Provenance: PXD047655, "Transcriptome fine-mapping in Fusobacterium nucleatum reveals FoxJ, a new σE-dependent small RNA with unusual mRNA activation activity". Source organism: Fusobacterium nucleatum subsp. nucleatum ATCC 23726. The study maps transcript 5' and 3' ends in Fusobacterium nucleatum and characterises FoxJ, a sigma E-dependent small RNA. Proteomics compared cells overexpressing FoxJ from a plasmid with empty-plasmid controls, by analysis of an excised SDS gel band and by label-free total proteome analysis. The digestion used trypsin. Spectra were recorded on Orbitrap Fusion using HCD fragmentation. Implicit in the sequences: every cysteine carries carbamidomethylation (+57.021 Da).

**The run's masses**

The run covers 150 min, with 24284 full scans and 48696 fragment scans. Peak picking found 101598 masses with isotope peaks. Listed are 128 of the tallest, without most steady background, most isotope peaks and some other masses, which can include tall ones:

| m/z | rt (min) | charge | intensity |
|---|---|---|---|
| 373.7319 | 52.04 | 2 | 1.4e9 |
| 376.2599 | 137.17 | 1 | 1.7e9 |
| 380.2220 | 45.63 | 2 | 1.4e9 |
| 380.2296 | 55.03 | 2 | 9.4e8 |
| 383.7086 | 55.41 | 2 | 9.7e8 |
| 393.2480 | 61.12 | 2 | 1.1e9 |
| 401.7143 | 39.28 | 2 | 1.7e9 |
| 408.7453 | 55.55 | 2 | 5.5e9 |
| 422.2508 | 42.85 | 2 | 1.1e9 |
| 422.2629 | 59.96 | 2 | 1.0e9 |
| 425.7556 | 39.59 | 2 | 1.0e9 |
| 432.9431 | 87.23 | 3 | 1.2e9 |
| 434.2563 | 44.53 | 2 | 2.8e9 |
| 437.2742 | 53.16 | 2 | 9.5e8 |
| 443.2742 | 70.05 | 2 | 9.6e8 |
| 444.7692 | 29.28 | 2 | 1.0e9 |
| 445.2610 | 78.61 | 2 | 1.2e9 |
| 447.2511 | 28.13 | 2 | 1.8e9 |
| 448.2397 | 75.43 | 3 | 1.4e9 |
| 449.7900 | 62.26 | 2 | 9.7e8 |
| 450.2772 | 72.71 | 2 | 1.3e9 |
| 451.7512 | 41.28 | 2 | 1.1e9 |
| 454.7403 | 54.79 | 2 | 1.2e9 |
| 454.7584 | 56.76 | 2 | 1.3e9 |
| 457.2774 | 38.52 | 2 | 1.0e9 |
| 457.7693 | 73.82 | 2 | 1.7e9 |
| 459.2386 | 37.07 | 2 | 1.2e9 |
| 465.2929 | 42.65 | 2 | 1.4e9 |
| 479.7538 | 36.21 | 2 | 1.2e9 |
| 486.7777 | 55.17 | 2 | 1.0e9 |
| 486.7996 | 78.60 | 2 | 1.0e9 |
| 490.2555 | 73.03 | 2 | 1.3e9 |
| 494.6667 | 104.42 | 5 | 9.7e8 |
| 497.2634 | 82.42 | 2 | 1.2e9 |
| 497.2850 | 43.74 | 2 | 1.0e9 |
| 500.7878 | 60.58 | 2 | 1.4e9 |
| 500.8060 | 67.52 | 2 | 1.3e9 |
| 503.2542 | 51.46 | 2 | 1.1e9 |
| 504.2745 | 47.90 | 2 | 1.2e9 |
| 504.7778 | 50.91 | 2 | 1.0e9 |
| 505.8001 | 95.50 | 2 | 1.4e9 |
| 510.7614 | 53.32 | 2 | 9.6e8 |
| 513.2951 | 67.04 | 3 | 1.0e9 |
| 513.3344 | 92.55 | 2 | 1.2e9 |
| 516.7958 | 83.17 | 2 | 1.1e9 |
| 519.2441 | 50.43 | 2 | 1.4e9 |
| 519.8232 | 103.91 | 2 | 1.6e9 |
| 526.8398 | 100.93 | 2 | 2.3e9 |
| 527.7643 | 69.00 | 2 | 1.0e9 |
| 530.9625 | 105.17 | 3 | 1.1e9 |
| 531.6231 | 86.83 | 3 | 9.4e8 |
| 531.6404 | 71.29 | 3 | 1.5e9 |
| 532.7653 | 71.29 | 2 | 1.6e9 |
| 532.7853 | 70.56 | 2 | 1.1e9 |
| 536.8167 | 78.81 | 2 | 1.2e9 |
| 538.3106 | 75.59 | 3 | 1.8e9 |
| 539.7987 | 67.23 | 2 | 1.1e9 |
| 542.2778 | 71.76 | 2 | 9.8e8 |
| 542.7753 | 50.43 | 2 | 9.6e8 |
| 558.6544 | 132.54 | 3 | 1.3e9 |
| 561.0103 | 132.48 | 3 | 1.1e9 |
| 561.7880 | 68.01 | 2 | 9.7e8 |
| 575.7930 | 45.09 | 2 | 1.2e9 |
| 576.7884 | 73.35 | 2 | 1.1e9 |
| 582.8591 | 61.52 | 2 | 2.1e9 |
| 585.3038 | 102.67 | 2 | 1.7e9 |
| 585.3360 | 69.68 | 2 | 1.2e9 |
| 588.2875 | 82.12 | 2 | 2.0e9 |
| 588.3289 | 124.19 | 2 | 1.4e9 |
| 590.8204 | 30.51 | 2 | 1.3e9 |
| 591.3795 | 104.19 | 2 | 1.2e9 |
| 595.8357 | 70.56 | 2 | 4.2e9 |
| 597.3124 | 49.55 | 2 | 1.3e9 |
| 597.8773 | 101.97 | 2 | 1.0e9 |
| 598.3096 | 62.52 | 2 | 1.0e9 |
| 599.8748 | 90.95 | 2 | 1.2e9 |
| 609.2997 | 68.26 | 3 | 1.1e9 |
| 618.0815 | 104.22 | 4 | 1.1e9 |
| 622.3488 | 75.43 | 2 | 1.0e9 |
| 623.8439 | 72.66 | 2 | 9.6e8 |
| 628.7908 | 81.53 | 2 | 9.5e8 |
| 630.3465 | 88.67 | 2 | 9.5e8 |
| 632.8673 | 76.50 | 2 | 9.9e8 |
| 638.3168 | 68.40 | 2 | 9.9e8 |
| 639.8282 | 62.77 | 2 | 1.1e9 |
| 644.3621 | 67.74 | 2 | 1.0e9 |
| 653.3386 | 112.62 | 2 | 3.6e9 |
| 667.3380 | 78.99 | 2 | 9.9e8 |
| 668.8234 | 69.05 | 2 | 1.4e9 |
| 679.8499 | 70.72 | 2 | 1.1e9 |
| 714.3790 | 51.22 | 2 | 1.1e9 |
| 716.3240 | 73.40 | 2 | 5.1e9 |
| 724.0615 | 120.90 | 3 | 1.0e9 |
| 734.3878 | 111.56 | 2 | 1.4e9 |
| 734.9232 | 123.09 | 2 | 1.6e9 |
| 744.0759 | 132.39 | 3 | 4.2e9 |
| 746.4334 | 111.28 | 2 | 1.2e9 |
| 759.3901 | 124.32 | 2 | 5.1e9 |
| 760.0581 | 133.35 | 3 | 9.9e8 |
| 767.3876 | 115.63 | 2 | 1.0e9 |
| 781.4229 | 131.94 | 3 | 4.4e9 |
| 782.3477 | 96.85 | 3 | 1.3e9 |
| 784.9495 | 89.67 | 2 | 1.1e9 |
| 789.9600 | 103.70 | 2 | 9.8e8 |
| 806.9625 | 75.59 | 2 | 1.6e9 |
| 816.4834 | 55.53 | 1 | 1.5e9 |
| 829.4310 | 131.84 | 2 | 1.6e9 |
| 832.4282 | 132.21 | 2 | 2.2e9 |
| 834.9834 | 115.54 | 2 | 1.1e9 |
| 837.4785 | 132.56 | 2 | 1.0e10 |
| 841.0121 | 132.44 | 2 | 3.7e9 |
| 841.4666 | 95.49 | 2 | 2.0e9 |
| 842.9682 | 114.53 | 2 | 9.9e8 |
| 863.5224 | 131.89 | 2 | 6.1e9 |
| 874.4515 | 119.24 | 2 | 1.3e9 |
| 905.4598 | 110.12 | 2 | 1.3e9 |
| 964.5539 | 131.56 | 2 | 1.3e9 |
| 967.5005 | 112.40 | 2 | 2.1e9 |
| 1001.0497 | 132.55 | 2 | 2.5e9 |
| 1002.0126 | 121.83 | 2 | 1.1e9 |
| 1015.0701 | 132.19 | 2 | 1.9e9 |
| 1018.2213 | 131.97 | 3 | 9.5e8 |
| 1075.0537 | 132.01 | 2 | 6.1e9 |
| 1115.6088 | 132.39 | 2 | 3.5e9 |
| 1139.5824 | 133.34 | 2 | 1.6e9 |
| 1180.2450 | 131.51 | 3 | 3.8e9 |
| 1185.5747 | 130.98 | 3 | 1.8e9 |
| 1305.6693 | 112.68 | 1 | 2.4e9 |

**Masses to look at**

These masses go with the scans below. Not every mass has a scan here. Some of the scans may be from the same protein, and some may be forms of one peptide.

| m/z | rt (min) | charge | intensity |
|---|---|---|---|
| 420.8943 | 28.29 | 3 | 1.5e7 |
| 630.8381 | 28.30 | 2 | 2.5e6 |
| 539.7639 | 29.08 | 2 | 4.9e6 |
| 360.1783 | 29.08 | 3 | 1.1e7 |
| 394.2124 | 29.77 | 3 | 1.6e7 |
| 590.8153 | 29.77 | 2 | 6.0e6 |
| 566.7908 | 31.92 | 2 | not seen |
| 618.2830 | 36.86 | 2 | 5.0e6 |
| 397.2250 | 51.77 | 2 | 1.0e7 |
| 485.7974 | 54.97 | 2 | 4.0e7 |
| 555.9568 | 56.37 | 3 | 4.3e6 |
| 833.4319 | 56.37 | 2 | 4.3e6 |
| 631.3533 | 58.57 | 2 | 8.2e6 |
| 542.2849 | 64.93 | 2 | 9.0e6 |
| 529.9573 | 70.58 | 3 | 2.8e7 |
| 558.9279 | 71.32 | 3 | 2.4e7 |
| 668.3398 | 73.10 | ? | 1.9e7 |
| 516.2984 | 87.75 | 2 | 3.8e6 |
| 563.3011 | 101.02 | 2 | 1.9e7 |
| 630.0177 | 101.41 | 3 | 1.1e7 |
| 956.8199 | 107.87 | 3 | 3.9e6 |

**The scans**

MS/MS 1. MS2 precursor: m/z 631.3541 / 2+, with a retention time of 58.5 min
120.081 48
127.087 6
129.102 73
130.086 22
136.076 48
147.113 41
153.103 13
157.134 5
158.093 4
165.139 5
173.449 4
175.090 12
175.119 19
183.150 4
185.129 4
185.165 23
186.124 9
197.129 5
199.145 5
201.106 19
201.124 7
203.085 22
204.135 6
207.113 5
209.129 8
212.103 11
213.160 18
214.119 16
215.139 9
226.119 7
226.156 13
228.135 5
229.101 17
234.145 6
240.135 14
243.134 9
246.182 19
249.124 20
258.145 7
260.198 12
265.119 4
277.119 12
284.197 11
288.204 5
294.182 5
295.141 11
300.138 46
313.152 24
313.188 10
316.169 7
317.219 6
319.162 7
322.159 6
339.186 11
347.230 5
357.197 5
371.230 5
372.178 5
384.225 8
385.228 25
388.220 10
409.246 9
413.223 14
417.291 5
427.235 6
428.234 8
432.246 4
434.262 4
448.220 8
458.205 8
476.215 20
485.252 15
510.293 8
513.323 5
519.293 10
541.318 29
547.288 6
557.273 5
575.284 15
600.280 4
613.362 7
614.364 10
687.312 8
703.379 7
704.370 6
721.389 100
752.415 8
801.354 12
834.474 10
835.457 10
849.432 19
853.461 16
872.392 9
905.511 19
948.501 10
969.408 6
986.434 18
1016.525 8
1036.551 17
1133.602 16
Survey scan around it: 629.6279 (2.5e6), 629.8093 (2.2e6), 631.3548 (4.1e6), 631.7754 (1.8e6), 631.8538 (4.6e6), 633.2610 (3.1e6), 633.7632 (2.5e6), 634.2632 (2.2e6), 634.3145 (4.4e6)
First choice: KPMAIPNTYVK - high
From: Putative ATP synthase F0, A subunit (HMPREF0397_1437, D5RE02)
Annotated peaks: y1-H2O 129.102, y1-NH3 130.086, imm Y 136.076, y1 147.113, b2-NH3 209.129, b2 226.156, y2 246.182, PNT-H2O internal 295.141, PMA internal 300.138, PNT internal 313.152, MAI internal 316.169, b3-H2O 339.186, b3 357.197, y3 409.246, PMAI internal 413.223, b8++ 427.235, b4 428.234, PNTY internal 476.215, y4 510.293, a5 513.323, b5 541.318, PNTYV internal 575.284, y6-H2O 703.379, y6-NH3 704.370, y6 721.389, b7 752.415, y7 834.474, b8-H2O 835.457, b8 853.461, y8 905.511, b9 1016.525, y9 1036.551, y10 1133.602
Likely also present: FENANSDFYR (2+, m/z 631.78): y1 175.119, b2 277.119, y3 485.252, y4 600.280, y5 687.312, y6 801.354, y7 872.392, y8 986.434

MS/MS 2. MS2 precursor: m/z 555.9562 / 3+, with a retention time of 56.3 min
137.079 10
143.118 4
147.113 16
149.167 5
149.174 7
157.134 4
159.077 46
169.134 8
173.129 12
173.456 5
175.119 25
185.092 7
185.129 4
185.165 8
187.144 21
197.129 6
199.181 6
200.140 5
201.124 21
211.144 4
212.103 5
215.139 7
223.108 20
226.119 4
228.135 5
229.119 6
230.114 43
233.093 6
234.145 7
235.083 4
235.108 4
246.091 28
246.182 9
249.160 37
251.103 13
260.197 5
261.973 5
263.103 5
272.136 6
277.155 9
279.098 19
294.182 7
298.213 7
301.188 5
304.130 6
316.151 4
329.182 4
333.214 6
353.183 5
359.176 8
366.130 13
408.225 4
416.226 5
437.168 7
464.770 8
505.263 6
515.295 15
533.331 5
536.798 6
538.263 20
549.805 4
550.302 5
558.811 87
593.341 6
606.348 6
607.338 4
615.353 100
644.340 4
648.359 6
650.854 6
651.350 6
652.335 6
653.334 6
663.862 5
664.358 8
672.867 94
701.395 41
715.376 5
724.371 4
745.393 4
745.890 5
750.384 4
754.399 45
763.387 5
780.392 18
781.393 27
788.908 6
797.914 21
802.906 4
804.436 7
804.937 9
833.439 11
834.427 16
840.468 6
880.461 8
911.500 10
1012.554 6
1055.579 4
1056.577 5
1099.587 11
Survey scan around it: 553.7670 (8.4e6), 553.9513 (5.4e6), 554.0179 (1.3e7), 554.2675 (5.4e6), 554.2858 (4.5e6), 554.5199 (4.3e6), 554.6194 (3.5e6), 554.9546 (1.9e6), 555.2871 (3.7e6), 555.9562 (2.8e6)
First choice: ASYDISTARPTTINR - high
From: S-methyl-5-thioribose-1-phosphate isomerase (mtnA, D5RDB1)
Annotated peaks: b2 159.077, IS-CO internal 173.129, y1 175.119, TI-CO internal 187.144, TI-H2O internal 197.129, IN-CO internal 200.140, IS internal 201.124, TI internal 215.139, SY-CO internal 223.108, IN internal 228.135, DI internal 229.119, SY-H2O internal 233.093, SY internal 251.103, y2-NH3 272.136, YD internal 279.098, b3-H2O 304.130, DIS internal 316.151, TIN internal 329.182, SYD internal 366.130, STAR internal 416.226, b4 437.168, y8++ 464.770, y9++ 515.295, y10-H2O++ 549.805, y10-NH3++ 550.302, y10++ 558.811, y11-H2O++ 606.348, y11++ 615.353, y12-H2O++ 663.862, y12-NH3++ 664.358, y12++ 672.867, y6 701.395, y13-H2O++ 745.393, y13-NH3++ 745.890, y13++ 754.399, y14-H2O++ 788.908, y14++ 797.914, precursor++ 833.439, y7-NH3 840.468, y8-NH3 911.500, y9-NH3 1012.554, y10-NH3 1099.587

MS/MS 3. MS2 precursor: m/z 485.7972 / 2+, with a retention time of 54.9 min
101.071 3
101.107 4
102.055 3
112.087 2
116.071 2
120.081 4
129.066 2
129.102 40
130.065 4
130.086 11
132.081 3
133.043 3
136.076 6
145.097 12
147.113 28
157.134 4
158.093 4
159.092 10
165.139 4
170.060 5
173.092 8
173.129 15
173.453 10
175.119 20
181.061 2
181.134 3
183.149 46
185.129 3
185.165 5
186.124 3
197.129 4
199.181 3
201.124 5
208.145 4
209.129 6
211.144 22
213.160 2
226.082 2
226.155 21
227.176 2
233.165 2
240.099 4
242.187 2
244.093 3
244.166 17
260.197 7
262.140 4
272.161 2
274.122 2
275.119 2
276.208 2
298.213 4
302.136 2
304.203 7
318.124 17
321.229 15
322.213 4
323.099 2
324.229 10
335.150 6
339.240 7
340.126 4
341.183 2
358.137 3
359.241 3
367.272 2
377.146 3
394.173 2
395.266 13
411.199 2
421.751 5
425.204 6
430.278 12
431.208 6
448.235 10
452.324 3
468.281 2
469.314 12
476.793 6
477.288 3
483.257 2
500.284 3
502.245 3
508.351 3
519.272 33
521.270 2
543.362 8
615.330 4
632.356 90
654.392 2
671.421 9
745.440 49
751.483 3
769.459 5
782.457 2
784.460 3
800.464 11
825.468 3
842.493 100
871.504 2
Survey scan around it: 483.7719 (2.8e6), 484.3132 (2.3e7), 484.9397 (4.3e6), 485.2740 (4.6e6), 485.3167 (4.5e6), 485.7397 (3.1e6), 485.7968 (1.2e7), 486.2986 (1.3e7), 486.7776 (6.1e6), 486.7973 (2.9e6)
First choice: KPILAICR - high
From: Peptidase C26 (HMPREF0397_0372, D5RAY7)
Annotated peaks: a1 101.107, imm R-NH3 112.087, imm C(cam) 133.043, LA-CO internal 157.134, y1-NH3 158.093, y1 175.119, PI-CO internal 183.149, LA internal 185.129, IL-CO internal 199.181, b2-H2O 208.145, b2-NH3 209.129, PI internal 211.144, b2 226.155, IL internal 227.176, IC internal 274.122, ILA internal 298.213, y2-NH3 318.124, b3-H2O 321.229, b3-NH3 322.213, PIL internal 324.229, y2 335.150, b3 339.240, PILA internal 395.266, y7++ 421.751, y3-NH3 431.208, y3 448.235, b4 452.324, precursor-H2O++ 476.793, precursor-NH3++ 477.288, y4-NH3 502.245, PILAI internal 508.351, y4 519.272, y5-NH3 615.330, y5 632.356, y6 745.440, y7-NH3 825.468, y7 842.493
Likely also present: TAEQIAALR (2+, m/z 486.78): b2 173.092, b3 302.136, y3 359.241, y4 430.278, y5 543.362, y6 671.421, y7 800.464, y8 871.504

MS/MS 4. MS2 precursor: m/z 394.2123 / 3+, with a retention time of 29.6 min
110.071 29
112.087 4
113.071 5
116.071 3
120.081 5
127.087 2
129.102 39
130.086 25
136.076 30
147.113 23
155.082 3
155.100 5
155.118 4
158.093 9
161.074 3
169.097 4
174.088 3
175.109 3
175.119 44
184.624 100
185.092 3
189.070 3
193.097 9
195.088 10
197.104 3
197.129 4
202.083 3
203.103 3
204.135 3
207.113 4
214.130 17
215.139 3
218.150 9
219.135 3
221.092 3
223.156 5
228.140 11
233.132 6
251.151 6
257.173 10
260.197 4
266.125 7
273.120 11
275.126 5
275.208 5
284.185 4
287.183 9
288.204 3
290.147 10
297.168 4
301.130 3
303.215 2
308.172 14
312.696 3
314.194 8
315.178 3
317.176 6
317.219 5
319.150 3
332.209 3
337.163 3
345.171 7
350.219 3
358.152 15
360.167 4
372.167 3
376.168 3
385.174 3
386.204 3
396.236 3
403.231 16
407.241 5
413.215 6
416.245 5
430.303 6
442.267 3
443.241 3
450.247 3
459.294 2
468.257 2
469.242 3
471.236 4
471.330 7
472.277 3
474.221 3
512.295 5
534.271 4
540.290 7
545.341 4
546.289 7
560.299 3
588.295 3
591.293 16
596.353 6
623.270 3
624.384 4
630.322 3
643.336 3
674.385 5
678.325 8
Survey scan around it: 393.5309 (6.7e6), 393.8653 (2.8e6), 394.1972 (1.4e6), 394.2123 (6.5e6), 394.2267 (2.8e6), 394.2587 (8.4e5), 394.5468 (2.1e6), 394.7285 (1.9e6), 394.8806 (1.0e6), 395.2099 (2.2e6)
First choice: VNSFHHQALK - fairly high
From: Peptidase C26 (HMPREF0397_0372, D5RAY7)
Annotated peaks: imm H 110.071, imm F 120.081, y1-H2O 129.102, y1-NH3 130.086, y1 147.113, y2 260.197, y4-NH3 442.267, y4 459.294, y5 596.353
Likely also present: YGHLVAK (2+, m/z 394.23): y2 218.150, b2 221.092, y3 317.219, b3 358.152, y4 430.303, b4 471.236, y6 624.384

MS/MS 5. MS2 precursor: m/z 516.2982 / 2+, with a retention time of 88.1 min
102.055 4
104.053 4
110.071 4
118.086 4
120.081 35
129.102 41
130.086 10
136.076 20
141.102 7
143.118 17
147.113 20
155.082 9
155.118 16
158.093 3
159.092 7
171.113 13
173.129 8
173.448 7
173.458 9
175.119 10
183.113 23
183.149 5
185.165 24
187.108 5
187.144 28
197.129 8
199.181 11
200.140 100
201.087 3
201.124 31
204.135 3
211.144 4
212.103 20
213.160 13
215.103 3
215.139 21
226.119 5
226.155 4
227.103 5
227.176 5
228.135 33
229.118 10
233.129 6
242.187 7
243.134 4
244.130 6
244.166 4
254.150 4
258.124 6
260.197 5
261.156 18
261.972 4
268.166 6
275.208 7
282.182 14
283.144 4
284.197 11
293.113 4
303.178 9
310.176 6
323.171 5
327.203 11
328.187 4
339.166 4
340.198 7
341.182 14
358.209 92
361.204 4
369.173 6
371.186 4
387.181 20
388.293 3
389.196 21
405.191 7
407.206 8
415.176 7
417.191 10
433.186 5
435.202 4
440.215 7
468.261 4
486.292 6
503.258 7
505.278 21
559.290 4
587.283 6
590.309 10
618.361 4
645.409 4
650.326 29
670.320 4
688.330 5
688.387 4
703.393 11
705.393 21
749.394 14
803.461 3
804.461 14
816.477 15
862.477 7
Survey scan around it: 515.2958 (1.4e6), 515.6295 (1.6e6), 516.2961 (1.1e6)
First choice: NLVSLFPNK - high
From: S-methyl-5-thioribose-1-phosphate isomerase (mtnA, D5RDB1)
Annotated peaks: imm F 120.081, y1-H2O 129.102, y1-NH3 130.086, y1 147.113, a2 200.140, b2 228.135, y2-NH3 244.130, y2 261.156, b3-NH3 310.176, b3 327.203, y3-H2O 340.198, y3-NH3 341.182, y3 358.209, y4 505.278, y5 618.361, y6 705.393, y7 804.461

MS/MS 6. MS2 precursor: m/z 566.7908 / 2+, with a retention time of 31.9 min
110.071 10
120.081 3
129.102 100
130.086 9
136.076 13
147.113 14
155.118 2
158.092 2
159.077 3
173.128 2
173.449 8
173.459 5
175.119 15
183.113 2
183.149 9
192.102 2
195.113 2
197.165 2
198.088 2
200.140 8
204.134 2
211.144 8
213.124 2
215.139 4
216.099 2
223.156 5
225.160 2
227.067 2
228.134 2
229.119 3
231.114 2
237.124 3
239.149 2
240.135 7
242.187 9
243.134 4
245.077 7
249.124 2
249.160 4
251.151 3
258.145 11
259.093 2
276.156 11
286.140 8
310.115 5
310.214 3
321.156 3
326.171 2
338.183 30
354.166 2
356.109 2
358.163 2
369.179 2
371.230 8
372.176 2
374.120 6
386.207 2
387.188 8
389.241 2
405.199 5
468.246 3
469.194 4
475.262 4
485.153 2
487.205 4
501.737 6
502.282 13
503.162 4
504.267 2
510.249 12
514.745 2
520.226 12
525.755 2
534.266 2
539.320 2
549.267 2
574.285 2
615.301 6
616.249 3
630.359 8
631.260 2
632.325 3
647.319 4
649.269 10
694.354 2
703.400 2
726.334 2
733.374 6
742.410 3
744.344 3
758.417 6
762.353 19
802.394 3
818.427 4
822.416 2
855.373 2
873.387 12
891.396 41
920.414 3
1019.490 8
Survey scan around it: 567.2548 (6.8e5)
First choice: IKEIEDEEK - high
From: Peptidase C26 (HMPREF0397_0372, D5RAY7)
Annotated peaks: y1-H2O 129.102, y1-NH3 130.086, y1 147.113, b2-NH3 225.160, b2 242.187, y2-H2O 258.145, y2 276.156, EIE-H2O internal 354.166, EDE-H2O internal 356.109, IED internal 358.163, b3 371.230, EIE internal 372.176, EDE internal 374.120, y3-H2O 387.188, y3 405.199, EIED internal 487.205, y8-NH3++ 501.737, EDEE internal 503.162, y8++ 510.249, y4 520.226, y5-H2O 631.260, y5 649.269, y6-H2O 744.344, y6 762.353, y7-H2O 873.387, y7 891.396, y8 1019.490

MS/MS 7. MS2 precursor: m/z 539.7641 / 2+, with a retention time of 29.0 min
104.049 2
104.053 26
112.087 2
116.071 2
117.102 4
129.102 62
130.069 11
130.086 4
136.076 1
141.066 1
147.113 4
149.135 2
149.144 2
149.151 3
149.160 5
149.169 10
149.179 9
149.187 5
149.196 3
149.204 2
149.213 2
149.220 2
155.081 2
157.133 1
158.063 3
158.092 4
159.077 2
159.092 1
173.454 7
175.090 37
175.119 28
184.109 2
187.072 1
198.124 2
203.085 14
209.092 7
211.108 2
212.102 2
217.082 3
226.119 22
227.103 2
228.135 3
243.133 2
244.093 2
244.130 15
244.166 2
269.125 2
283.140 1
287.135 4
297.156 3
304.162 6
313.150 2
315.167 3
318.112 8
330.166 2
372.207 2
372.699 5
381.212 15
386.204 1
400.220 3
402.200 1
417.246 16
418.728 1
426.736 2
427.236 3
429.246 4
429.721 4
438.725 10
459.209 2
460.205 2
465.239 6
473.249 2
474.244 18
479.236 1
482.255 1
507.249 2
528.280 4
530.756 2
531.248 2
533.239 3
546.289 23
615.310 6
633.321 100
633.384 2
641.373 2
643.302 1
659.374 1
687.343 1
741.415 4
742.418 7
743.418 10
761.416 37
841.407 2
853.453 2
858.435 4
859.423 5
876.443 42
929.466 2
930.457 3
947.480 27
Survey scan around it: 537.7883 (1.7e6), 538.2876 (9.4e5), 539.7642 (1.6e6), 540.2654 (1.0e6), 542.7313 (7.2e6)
First choice: MADKSEIER - high
From: Peptidase C26 (HMPREF0397_0372, D5RAY7)
Annotated peaks: imm M 104.053, imm R-NH3 112.087, y1-NH3 158.092, AD-CO internal 159.077, a2 175.090, y1 175.119, AD internal 187.072, b2 203.085, SE internal 217.082, EI internal 243.133, DK internal 244.130, y2-NH3 287.135, y2 304.162, ADK internal 315.167, b3 318.112, SEI internal 330.166, y6-H2O++ 372.207, y6-NH3++ 372.699, y6++ 381.212, y3-NH3 400.220, ADKS internal 402.200, y3 417.246, y7-H2O++ 429.721, y7++ 438.725, SEIE internal 459.209, DKSE internal 460.205, y8-H2O++ 465.239, y8++ 474.244, y4-H2O 528.280, precursor-H2O++ 530.756, precursor-NH3++ 531.248, b5 533.239, y4 546.289, y5-H2O 615.310, y5 633.321, y6 761.416, y7-H2O 858.435, y7-NH3 859.423, y7 876.443, y8-H2O 929.466, y8-NH3 930.457, y8 947.480

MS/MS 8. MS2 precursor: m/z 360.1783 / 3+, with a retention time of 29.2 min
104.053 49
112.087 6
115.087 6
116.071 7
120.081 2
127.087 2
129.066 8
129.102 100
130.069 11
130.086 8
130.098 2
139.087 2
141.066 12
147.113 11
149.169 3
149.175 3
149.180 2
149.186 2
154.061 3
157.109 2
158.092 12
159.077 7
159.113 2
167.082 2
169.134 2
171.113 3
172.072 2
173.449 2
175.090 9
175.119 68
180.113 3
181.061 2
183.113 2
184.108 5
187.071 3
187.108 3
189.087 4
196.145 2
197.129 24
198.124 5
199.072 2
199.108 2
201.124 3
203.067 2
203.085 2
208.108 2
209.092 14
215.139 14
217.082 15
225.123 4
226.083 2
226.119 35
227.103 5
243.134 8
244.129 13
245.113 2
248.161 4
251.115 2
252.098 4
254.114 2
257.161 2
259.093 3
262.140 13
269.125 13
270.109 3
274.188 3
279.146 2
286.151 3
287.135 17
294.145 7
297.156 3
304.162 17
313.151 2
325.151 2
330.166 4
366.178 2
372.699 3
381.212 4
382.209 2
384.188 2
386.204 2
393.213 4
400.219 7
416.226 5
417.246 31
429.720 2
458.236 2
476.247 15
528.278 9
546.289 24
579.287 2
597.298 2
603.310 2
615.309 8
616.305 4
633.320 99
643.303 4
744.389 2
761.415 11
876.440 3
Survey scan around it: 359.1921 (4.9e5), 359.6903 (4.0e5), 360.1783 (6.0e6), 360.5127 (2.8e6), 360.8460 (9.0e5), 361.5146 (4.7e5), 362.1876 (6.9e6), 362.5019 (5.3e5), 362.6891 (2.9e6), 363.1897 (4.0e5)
Same neutral mass as scan 7, at another charge and at about the same time. The peaks in common include scan 7's y1, y2, y3, y4, y5, y6, y6++ and y7.
First choice: MADKSEIER - high
From: Peptidase C26 (HMPREF0397_0372, D5RAY7)
Annotated peaks: imm M 104.053, imm R-NH3 112.087, y1-H2O 157.109, y1-NH3 158.092, AD-CO internal 159.077, a2 175.090, y1 175.119, AD internal 187.071, SE-CO internal 189.087, SE-H2O internal 199.072, b2 203.085, EI-CO internal 215.139, SE internal 217.082, EI-H2O internal 225.123, EI internal 243.134, DK internal 244.129, y2-H2O 286.151, y2-NH3 287.135, y2 304.162, SEI internal 330.166, y6-NH3++ 372.699, y6++ 381.212, y3-NH3 400.219, y3 417.246, y7-H2O++ 429.720, y4-H2O 528.278, y4 546.289, y5-H2O 615.309, y5 633.320, y6-NH3 744.389, y6 761.415, y7 876.440

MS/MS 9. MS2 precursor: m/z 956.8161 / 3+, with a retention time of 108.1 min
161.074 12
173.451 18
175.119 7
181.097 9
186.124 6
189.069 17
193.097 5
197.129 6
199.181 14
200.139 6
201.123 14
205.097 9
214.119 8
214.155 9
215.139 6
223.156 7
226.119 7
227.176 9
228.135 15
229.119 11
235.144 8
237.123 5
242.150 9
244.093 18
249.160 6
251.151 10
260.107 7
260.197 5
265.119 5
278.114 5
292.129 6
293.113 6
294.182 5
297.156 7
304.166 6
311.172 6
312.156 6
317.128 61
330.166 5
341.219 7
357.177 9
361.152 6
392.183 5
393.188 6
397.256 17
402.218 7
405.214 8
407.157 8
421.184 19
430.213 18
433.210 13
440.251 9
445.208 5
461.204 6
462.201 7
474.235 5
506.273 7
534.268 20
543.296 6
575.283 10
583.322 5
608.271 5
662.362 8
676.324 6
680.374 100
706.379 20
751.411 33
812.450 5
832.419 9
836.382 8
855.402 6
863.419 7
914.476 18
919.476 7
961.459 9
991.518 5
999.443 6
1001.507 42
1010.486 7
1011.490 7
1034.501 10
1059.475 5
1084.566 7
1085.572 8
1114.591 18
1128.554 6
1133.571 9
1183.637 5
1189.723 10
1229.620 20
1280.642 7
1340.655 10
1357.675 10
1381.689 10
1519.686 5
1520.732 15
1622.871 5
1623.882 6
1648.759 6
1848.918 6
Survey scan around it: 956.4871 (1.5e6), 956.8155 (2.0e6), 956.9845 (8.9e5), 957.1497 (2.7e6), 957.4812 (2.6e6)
First choice: GMQILNVTYGGTLYQDISYAPGEHIK - high
From: Peptidase C26 (HMPREF0397_0372, D5RAY7)
Annotated peaks: a2 161.074, b2 189.069, APG internal 226.119, y2 260.197, YGG internal 278.114, b3 317.128, ILN internal 341.219, QDI internal 357.177, y3 397.256, a4 402.218, LYQ internal 405.214, YQD internal 407.157, PGEH internal 421.184, b4 430.213, PGEHI internal 534.268, b5 543.296, y5 583.322, y6-H2O 662.362, y6 680.374, y7 751.411, y8 914.476, y9 1001.507, y10 1114.591, y11 1229.620, y12-NH3 1340.655, y12 1357.675, y13 1520.732, y17 1848.918
Likely also present: DSNKYEVYMLPTLQVSYKPTDFVK (3+, m/z 955.81): b4 445.208, b5 608.271, y6 706.379, b7 836.382, b8 999.443, y9 1084.566, y10 1183.637, y14 1622.871

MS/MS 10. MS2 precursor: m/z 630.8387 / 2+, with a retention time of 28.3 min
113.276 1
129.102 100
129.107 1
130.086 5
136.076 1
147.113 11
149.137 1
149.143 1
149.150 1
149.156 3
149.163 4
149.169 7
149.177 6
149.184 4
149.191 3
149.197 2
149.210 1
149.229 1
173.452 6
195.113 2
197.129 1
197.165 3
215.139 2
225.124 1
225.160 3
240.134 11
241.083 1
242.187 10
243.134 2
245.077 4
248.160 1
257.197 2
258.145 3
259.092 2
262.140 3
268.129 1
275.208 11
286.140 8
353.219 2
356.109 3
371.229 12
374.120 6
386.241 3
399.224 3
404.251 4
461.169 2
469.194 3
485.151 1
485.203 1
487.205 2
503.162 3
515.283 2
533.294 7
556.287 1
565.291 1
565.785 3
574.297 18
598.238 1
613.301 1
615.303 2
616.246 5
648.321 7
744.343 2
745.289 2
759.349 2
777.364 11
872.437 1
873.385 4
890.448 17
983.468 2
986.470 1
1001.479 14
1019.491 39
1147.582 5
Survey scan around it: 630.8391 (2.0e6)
Relative to scan 6, the neutral mass is about 128.10 Da heavier. Shared peaks include that scan's b2, b3 and y1. Moved by the same mass: that scan's y2 to 404.251 (y3 here), y3 to 533.294 (y4 here), y4 to 648.321 (y5 here), y5 to 777.364 (y6 here), y6 to 890.448 (y7 here).
First choice: IKEIEDEEKK - high
From: Peptidase C26 (HMPREF0397_0372, D5RAY7)
Annotated peaks: y1-H2O 129.102, y1-NH3 130.086, y1 147.113, EI-CO internal 215.139, EI-H2O internal 225.124, b2-NH3 225.160, KE-H2O internal 240.134, EE-H2O internal 241.083, b2 242.187, EI internal 243.134, ED internal 245.077, y2-H2O 257.197, KE internal 258.145, EE internal 259.092, y2 275.208, b3-H2O 353.219, EDE-H2O internal 356.109, b3 371.229, EDE internal 374.120, y3-H2O 386.241, y3 404.251, EIED internal 487.205, EDEE internal 503.162, y4-H2O 515.283, y4 533.294, y9-H2O++ 565.291, y9-NH3++ 565.785, y9++ 574.297, y5 648.321, y6-H2O 759.349, y6 777.364, y7-H2O 872.437, y7 890.448, b8 986.470, y8-H2O 1001.479, y8 1019.491, y9 1147.582

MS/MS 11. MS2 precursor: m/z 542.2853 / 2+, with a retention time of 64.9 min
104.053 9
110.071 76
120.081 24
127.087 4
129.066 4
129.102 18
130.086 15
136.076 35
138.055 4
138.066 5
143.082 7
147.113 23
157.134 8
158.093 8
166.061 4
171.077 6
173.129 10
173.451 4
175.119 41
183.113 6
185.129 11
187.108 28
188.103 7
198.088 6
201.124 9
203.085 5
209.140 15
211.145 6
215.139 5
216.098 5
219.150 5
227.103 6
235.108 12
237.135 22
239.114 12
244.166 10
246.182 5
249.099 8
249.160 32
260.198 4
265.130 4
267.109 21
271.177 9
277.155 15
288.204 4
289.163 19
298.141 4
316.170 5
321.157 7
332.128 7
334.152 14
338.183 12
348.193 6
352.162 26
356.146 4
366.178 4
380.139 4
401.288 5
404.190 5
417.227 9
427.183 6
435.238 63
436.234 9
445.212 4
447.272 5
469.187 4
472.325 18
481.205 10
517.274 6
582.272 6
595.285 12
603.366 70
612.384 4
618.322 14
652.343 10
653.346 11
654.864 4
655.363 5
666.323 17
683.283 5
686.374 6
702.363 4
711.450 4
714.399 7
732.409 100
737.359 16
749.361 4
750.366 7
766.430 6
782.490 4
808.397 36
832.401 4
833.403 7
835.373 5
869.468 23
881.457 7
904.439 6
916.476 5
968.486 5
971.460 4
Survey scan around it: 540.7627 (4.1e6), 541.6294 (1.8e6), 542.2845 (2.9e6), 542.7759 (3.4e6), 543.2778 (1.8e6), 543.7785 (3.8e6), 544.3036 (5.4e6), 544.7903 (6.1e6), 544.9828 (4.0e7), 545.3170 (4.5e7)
First choice: DVHEMALIR - high
From: Peptidase C26 (HMPREF0397_0372, D5RAY7)
Annotated peaks: imm M 104.053, imm H 110.071, y1-NH3 158.093, y1 175.119, a2 187.108, MA internal 203.085, VH-CO internal 209.140, VH internal 237.135, HE-CO internal 239.114, HE-H2O internal 249.099, HE internal 267.109, y2-NH3 271.177, y2 288.204, MAL internal 316.170, EMA internal 332.128, b3-H2O 334.152, b3 352.162, VHE internal 366.178, y3 401.288, y7++ 435.238, EMAL internal 445.212, HEMA internal 469.187, y4 472.325, b4 481.205, y5 603.366, b6 683.283, y6-H2O 714.399, y6 732.409, y7 869.468
Likely also present: IAM[Oxidation]MTLDGGR (2+, m/z 540.76): b2 185.129, y3 289.163, y4 404.190, y5 517.274, y6 618.322, y7 749.361

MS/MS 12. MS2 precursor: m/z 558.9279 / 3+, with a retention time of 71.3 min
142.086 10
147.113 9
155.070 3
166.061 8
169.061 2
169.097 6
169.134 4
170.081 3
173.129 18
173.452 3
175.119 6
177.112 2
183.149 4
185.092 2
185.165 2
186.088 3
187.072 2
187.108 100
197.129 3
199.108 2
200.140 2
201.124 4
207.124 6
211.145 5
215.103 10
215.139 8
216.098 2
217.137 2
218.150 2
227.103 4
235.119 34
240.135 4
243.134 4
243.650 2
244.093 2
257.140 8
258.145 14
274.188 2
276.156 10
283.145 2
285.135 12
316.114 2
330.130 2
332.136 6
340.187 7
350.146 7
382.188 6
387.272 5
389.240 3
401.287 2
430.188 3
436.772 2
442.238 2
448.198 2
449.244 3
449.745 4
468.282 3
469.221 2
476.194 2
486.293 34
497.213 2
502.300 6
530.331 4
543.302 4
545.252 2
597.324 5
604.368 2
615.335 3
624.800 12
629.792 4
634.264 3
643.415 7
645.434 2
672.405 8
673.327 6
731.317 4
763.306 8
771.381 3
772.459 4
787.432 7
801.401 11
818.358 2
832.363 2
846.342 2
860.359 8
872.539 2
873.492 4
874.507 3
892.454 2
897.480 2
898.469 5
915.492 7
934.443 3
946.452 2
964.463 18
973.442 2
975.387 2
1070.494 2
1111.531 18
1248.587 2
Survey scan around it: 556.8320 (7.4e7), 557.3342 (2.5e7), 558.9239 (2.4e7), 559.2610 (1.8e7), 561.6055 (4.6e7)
First choice: DVDPHFYGEEPLEK - high
From: Peptidase C26 (HMPREF0397_0372, D5RAY7)
Annotated peaks: y1 147.113, GE-H2O internal 169.061, PL-CO internal 183.149, GE internal 187.072, a2 187.108, EP-CO internal 199.108, PH-CO internal 207.124, PL internal 211.145, b2 215.103, LE-CO internal 215.139, EP internal 227.103, PH internal 235.119, LE internal 243.134, y4++ 243.650, HF-CO internal 257.140, y2-H2O 258.145, y2 276.156, HF internal 285.135, GEE internal 316.114, b3 330.130, EPL internal 340.187, DPH internal 350.146, PHF internal 382.188, y3 389.240, HFY internal 448.198, y4-H2O 468.282, y4 486.293, DPHF internal 497.213, PHFY internal 545.252, y5-H2O 597.324, y5 615.335, y10++ 624.800, y11++ 673.327, PHFYGE internal 731.317, y7 801.401, y8-H2O 946.452, y8 964.463, y9 1111.531, y10 1248.587

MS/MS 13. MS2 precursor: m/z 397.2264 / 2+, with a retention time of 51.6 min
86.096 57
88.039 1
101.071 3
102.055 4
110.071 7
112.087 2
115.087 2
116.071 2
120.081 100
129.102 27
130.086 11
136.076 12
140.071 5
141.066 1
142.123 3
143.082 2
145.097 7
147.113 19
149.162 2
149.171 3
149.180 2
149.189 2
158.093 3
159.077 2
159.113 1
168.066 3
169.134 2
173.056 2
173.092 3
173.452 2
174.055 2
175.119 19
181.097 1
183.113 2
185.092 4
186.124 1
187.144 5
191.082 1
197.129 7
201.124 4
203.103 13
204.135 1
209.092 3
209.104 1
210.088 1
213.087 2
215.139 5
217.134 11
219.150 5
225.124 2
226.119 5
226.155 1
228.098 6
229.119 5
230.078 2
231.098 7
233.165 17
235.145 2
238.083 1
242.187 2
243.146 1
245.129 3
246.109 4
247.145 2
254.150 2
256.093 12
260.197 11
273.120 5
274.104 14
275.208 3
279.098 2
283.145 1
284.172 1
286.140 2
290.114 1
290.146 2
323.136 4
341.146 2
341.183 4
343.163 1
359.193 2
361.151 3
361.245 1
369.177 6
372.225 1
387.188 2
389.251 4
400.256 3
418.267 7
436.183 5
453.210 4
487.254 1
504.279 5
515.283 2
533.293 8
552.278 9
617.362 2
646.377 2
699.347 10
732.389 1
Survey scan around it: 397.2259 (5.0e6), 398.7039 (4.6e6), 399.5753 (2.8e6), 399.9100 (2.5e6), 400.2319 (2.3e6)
First choice: FIDGTIK - high
From: Putative ATP synthase F0, A subunit (HMPREF0397_1437, D5RE02)
Annotated peaks: imm L/I 86.096, imm D 88.039, imm F 120.081, y1-H2O 129.102, y1-NH3 130.086, GT-H2O internal 141.066, y1 147.113, GT internal 159.077, DG internal 173.056, TI-CO internal 187.144, TI-H2O internal 197.129, y4-NH3++ 201.124, TI internal 215.139, ID internal 229.119, a2 233.165, y2-H2O 242.187, DGT-H2O internal 256.093, y2 260.197, DGT internal 274.104, IDG internal 286.140, y3 361.245, IDGT internal 387.188, y4-H2O 400.256, y4 418.267, y5-H2O 515.283, y5 533.293, y6 646.377

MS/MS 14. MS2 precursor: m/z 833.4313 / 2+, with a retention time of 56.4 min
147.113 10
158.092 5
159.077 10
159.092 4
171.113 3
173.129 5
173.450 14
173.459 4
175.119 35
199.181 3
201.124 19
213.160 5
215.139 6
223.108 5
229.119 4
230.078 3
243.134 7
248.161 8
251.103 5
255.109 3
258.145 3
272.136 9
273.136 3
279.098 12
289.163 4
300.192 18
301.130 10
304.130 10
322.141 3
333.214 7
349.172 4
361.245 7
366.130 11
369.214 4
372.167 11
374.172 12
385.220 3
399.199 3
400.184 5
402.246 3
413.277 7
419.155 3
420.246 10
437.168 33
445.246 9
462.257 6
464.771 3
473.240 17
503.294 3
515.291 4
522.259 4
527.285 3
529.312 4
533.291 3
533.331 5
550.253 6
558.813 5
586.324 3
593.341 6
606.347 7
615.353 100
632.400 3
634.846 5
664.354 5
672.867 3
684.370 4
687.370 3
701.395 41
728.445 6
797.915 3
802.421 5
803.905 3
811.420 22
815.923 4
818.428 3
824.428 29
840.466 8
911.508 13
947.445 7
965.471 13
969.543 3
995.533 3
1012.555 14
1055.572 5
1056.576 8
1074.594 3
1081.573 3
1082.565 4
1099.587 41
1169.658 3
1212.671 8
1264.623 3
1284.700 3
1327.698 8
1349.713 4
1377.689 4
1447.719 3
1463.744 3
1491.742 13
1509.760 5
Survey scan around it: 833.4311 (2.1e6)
Same neutral mass as scan 2, at another charge and at about the same time. Shared peaks include that scan's y1, y6, y8++, y9++, y10++, y11++, y12++ and y14++.
First choice: ASYDISTARPTTINR - high
From: S-methyl-5-thioribose-1-phosphate isomerase (mtnA, D5RDB1)
Annotated peaks: y1-NH3 158.092, b2 159.077, IS-CO internal 173.129, y1 175.119, IS internal 201.124, TI internal 215.139, SY-CO internal 223.108, DI internal 229.119, SY internal 251.103, y2-NH3 272.136, YD internal 279.098, y2 289.163, b3-H2O 304.130, b3 322.141, SYD internal 366.130, y3-NH3 385.220, y3 402.246, b4-H2O 419.155, y7-H2O++ 420.246, b4 437.168, y8++ 464.771, y4 503.294, y9++ 515.291, a5 522.259, PTTIN internal 527.285, b5 550.253, y10++ 558.813, y11-H2O++ 606.347, y11++ 615.353, y12-NH3++ 664.354, y12++ 672.867, y6-NH3 684.370, y6 701.395, y14++ 797.915, precursor-H2O++ 824.428, y7-NH3 840.466, y8-NH3 911.508, b9 965.471, y9-NH3 1012.555, y10-NH3 1099.587, y11-NH3 1212.671, b12 1264.623, y12-NH3 1327.698, a14 1463.744, b14 1491.742

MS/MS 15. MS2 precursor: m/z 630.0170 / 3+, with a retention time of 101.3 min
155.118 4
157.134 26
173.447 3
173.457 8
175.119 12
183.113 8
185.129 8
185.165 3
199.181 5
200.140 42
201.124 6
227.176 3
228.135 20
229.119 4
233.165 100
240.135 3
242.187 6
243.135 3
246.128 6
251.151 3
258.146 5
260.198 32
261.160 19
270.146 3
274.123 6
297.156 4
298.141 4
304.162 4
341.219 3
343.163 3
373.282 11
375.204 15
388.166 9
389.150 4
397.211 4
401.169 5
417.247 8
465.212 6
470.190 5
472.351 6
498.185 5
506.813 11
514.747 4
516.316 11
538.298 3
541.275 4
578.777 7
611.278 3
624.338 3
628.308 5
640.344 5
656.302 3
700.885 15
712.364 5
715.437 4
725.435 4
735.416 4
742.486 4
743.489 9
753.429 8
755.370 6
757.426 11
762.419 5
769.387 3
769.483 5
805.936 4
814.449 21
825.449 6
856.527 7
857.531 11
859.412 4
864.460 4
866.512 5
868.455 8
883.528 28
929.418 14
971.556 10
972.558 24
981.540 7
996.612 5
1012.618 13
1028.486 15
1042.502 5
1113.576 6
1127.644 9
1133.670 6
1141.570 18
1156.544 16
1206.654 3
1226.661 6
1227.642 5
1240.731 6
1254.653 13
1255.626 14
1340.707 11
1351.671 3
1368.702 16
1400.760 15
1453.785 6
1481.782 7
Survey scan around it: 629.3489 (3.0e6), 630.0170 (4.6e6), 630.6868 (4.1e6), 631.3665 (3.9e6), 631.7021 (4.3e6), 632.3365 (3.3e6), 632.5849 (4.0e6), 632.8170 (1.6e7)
First choice: FINICIDSRPAEVLLK - high
From: Peptidase C26 (HMPREF0397_0372, D5RAY7)
Annotated peaks: a2 233.165, y2-H2O 242.187, y2 260.198, b2 261.160, PAE internal 298.141, INI internal 341.219, y3 373.282, b3 375.204, NIC internal 388.166, CID internal 389.150, PAEV internal 397.211, y4 472.351, y9++ 506.813, precursor-NH3+++ 624.338, y12++ 700.885, y13++ 757.426, y7 769.483, y14++ 814.449, b7-NH3 859.412, y9 1012.618, y10 1127.644, y11 1240.731, y12 1400.760

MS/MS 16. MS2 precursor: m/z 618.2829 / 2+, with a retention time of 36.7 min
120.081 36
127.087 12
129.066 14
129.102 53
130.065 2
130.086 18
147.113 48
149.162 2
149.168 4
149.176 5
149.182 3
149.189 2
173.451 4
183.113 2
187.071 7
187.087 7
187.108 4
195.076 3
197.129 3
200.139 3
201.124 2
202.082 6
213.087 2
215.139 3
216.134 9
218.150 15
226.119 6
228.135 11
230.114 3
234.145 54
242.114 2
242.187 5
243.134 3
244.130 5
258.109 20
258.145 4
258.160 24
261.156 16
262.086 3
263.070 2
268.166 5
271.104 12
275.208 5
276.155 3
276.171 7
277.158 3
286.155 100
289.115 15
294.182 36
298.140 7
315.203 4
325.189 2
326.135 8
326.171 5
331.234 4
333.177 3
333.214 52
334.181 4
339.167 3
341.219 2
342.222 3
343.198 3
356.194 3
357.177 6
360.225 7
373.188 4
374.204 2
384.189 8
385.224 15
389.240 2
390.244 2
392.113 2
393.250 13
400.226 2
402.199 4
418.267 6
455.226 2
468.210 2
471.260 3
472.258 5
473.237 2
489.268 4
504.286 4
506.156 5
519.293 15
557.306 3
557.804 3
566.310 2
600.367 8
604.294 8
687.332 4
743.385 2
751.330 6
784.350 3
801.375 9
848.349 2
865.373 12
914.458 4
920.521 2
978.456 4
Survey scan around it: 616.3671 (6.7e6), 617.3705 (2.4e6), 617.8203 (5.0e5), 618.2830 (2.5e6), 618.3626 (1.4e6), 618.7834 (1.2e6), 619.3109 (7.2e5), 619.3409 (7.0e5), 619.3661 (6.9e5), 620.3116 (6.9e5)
First choice: unknown

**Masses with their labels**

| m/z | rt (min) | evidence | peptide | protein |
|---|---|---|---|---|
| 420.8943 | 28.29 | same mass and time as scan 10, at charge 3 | IKEIEDEEKK | Peptidase C26 (D5RAY7) |
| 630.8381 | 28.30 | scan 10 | IKEIEDEEKK | Peptidase C26 (D5RAY7) |
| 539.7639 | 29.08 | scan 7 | MADKSEIER | Peptidase C26 (D5RAY7) |
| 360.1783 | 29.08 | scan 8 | MADKSEIER | Peptidase C26 (D5RAY7) |
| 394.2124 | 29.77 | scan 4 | VNSFHHQALK | Peptidase C26 (D5RAY7) |
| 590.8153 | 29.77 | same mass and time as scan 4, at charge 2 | VNSFHHQALK | Peptidase C26 (D5RAY7) |
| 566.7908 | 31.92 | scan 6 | IKEIEDEEK | Peptidase C26 (D5RAY7) |
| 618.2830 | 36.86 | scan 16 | not assigned | - |
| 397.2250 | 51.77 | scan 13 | FIDGTIK | Putative ATP synthase F0, A subunit (D5RE02) |
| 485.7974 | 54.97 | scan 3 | KPILAICR | Peptidase C26 (D5RAY7) |
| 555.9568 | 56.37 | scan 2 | ASYDISTARPTTINR | mtnA |
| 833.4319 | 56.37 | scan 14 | ASYDISTARPTTINR | mtnA |
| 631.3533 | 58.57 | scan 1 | KPMAIPNTYVK | Putative ATP synthase F0, A subunit (D5RE02) |
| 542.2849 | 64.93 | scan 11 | DVHEMALIR | Peptidase C26 (D5RAY7) |
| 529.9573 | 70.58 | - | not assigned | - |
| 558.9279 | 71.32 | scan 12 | DVDPHFYGEEPLEK | Peptidase C26 (D5RAY7) |
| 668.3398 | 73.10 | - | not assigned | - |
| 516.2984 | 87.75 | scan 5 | NLVSLFPNK | mtnA |
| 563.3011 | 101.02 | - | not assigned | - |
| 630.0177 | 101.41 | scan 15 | FINICIDSRPAEVLLK | Peptidase C26 (D5RAY7) |
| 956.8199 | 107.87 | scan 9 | GMQILNVTYGGTLYQDISYAPGEHIK | Peptidase C26 (D5RAY7) |

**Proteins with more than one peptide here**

- Scans 1 and 13: 2 peptides of Putative ATP synthase F0, A subunit (HMPREF0397_1437, D5RE02). These scans cover residues 77-94 of its 503 residues.
- Scans 2, 5 and 14: 2 peptides of S-methyl-5-thioribose-1-phosphate isomerase (mtnA, D5RDB1). These scans cover residues 92-106 and 153-161 of its 349 residues.
- Scans 3, 4, 6, 7, 8, 9, 10, 11, 12 and 15: 9 peptides of Peptidase C26 (HMPREF0397_0372, D5RAY7). These scans cover residues 73-86, 95-103, 110-143, 168-186, 240-255 and 273-282 of its 289 residues.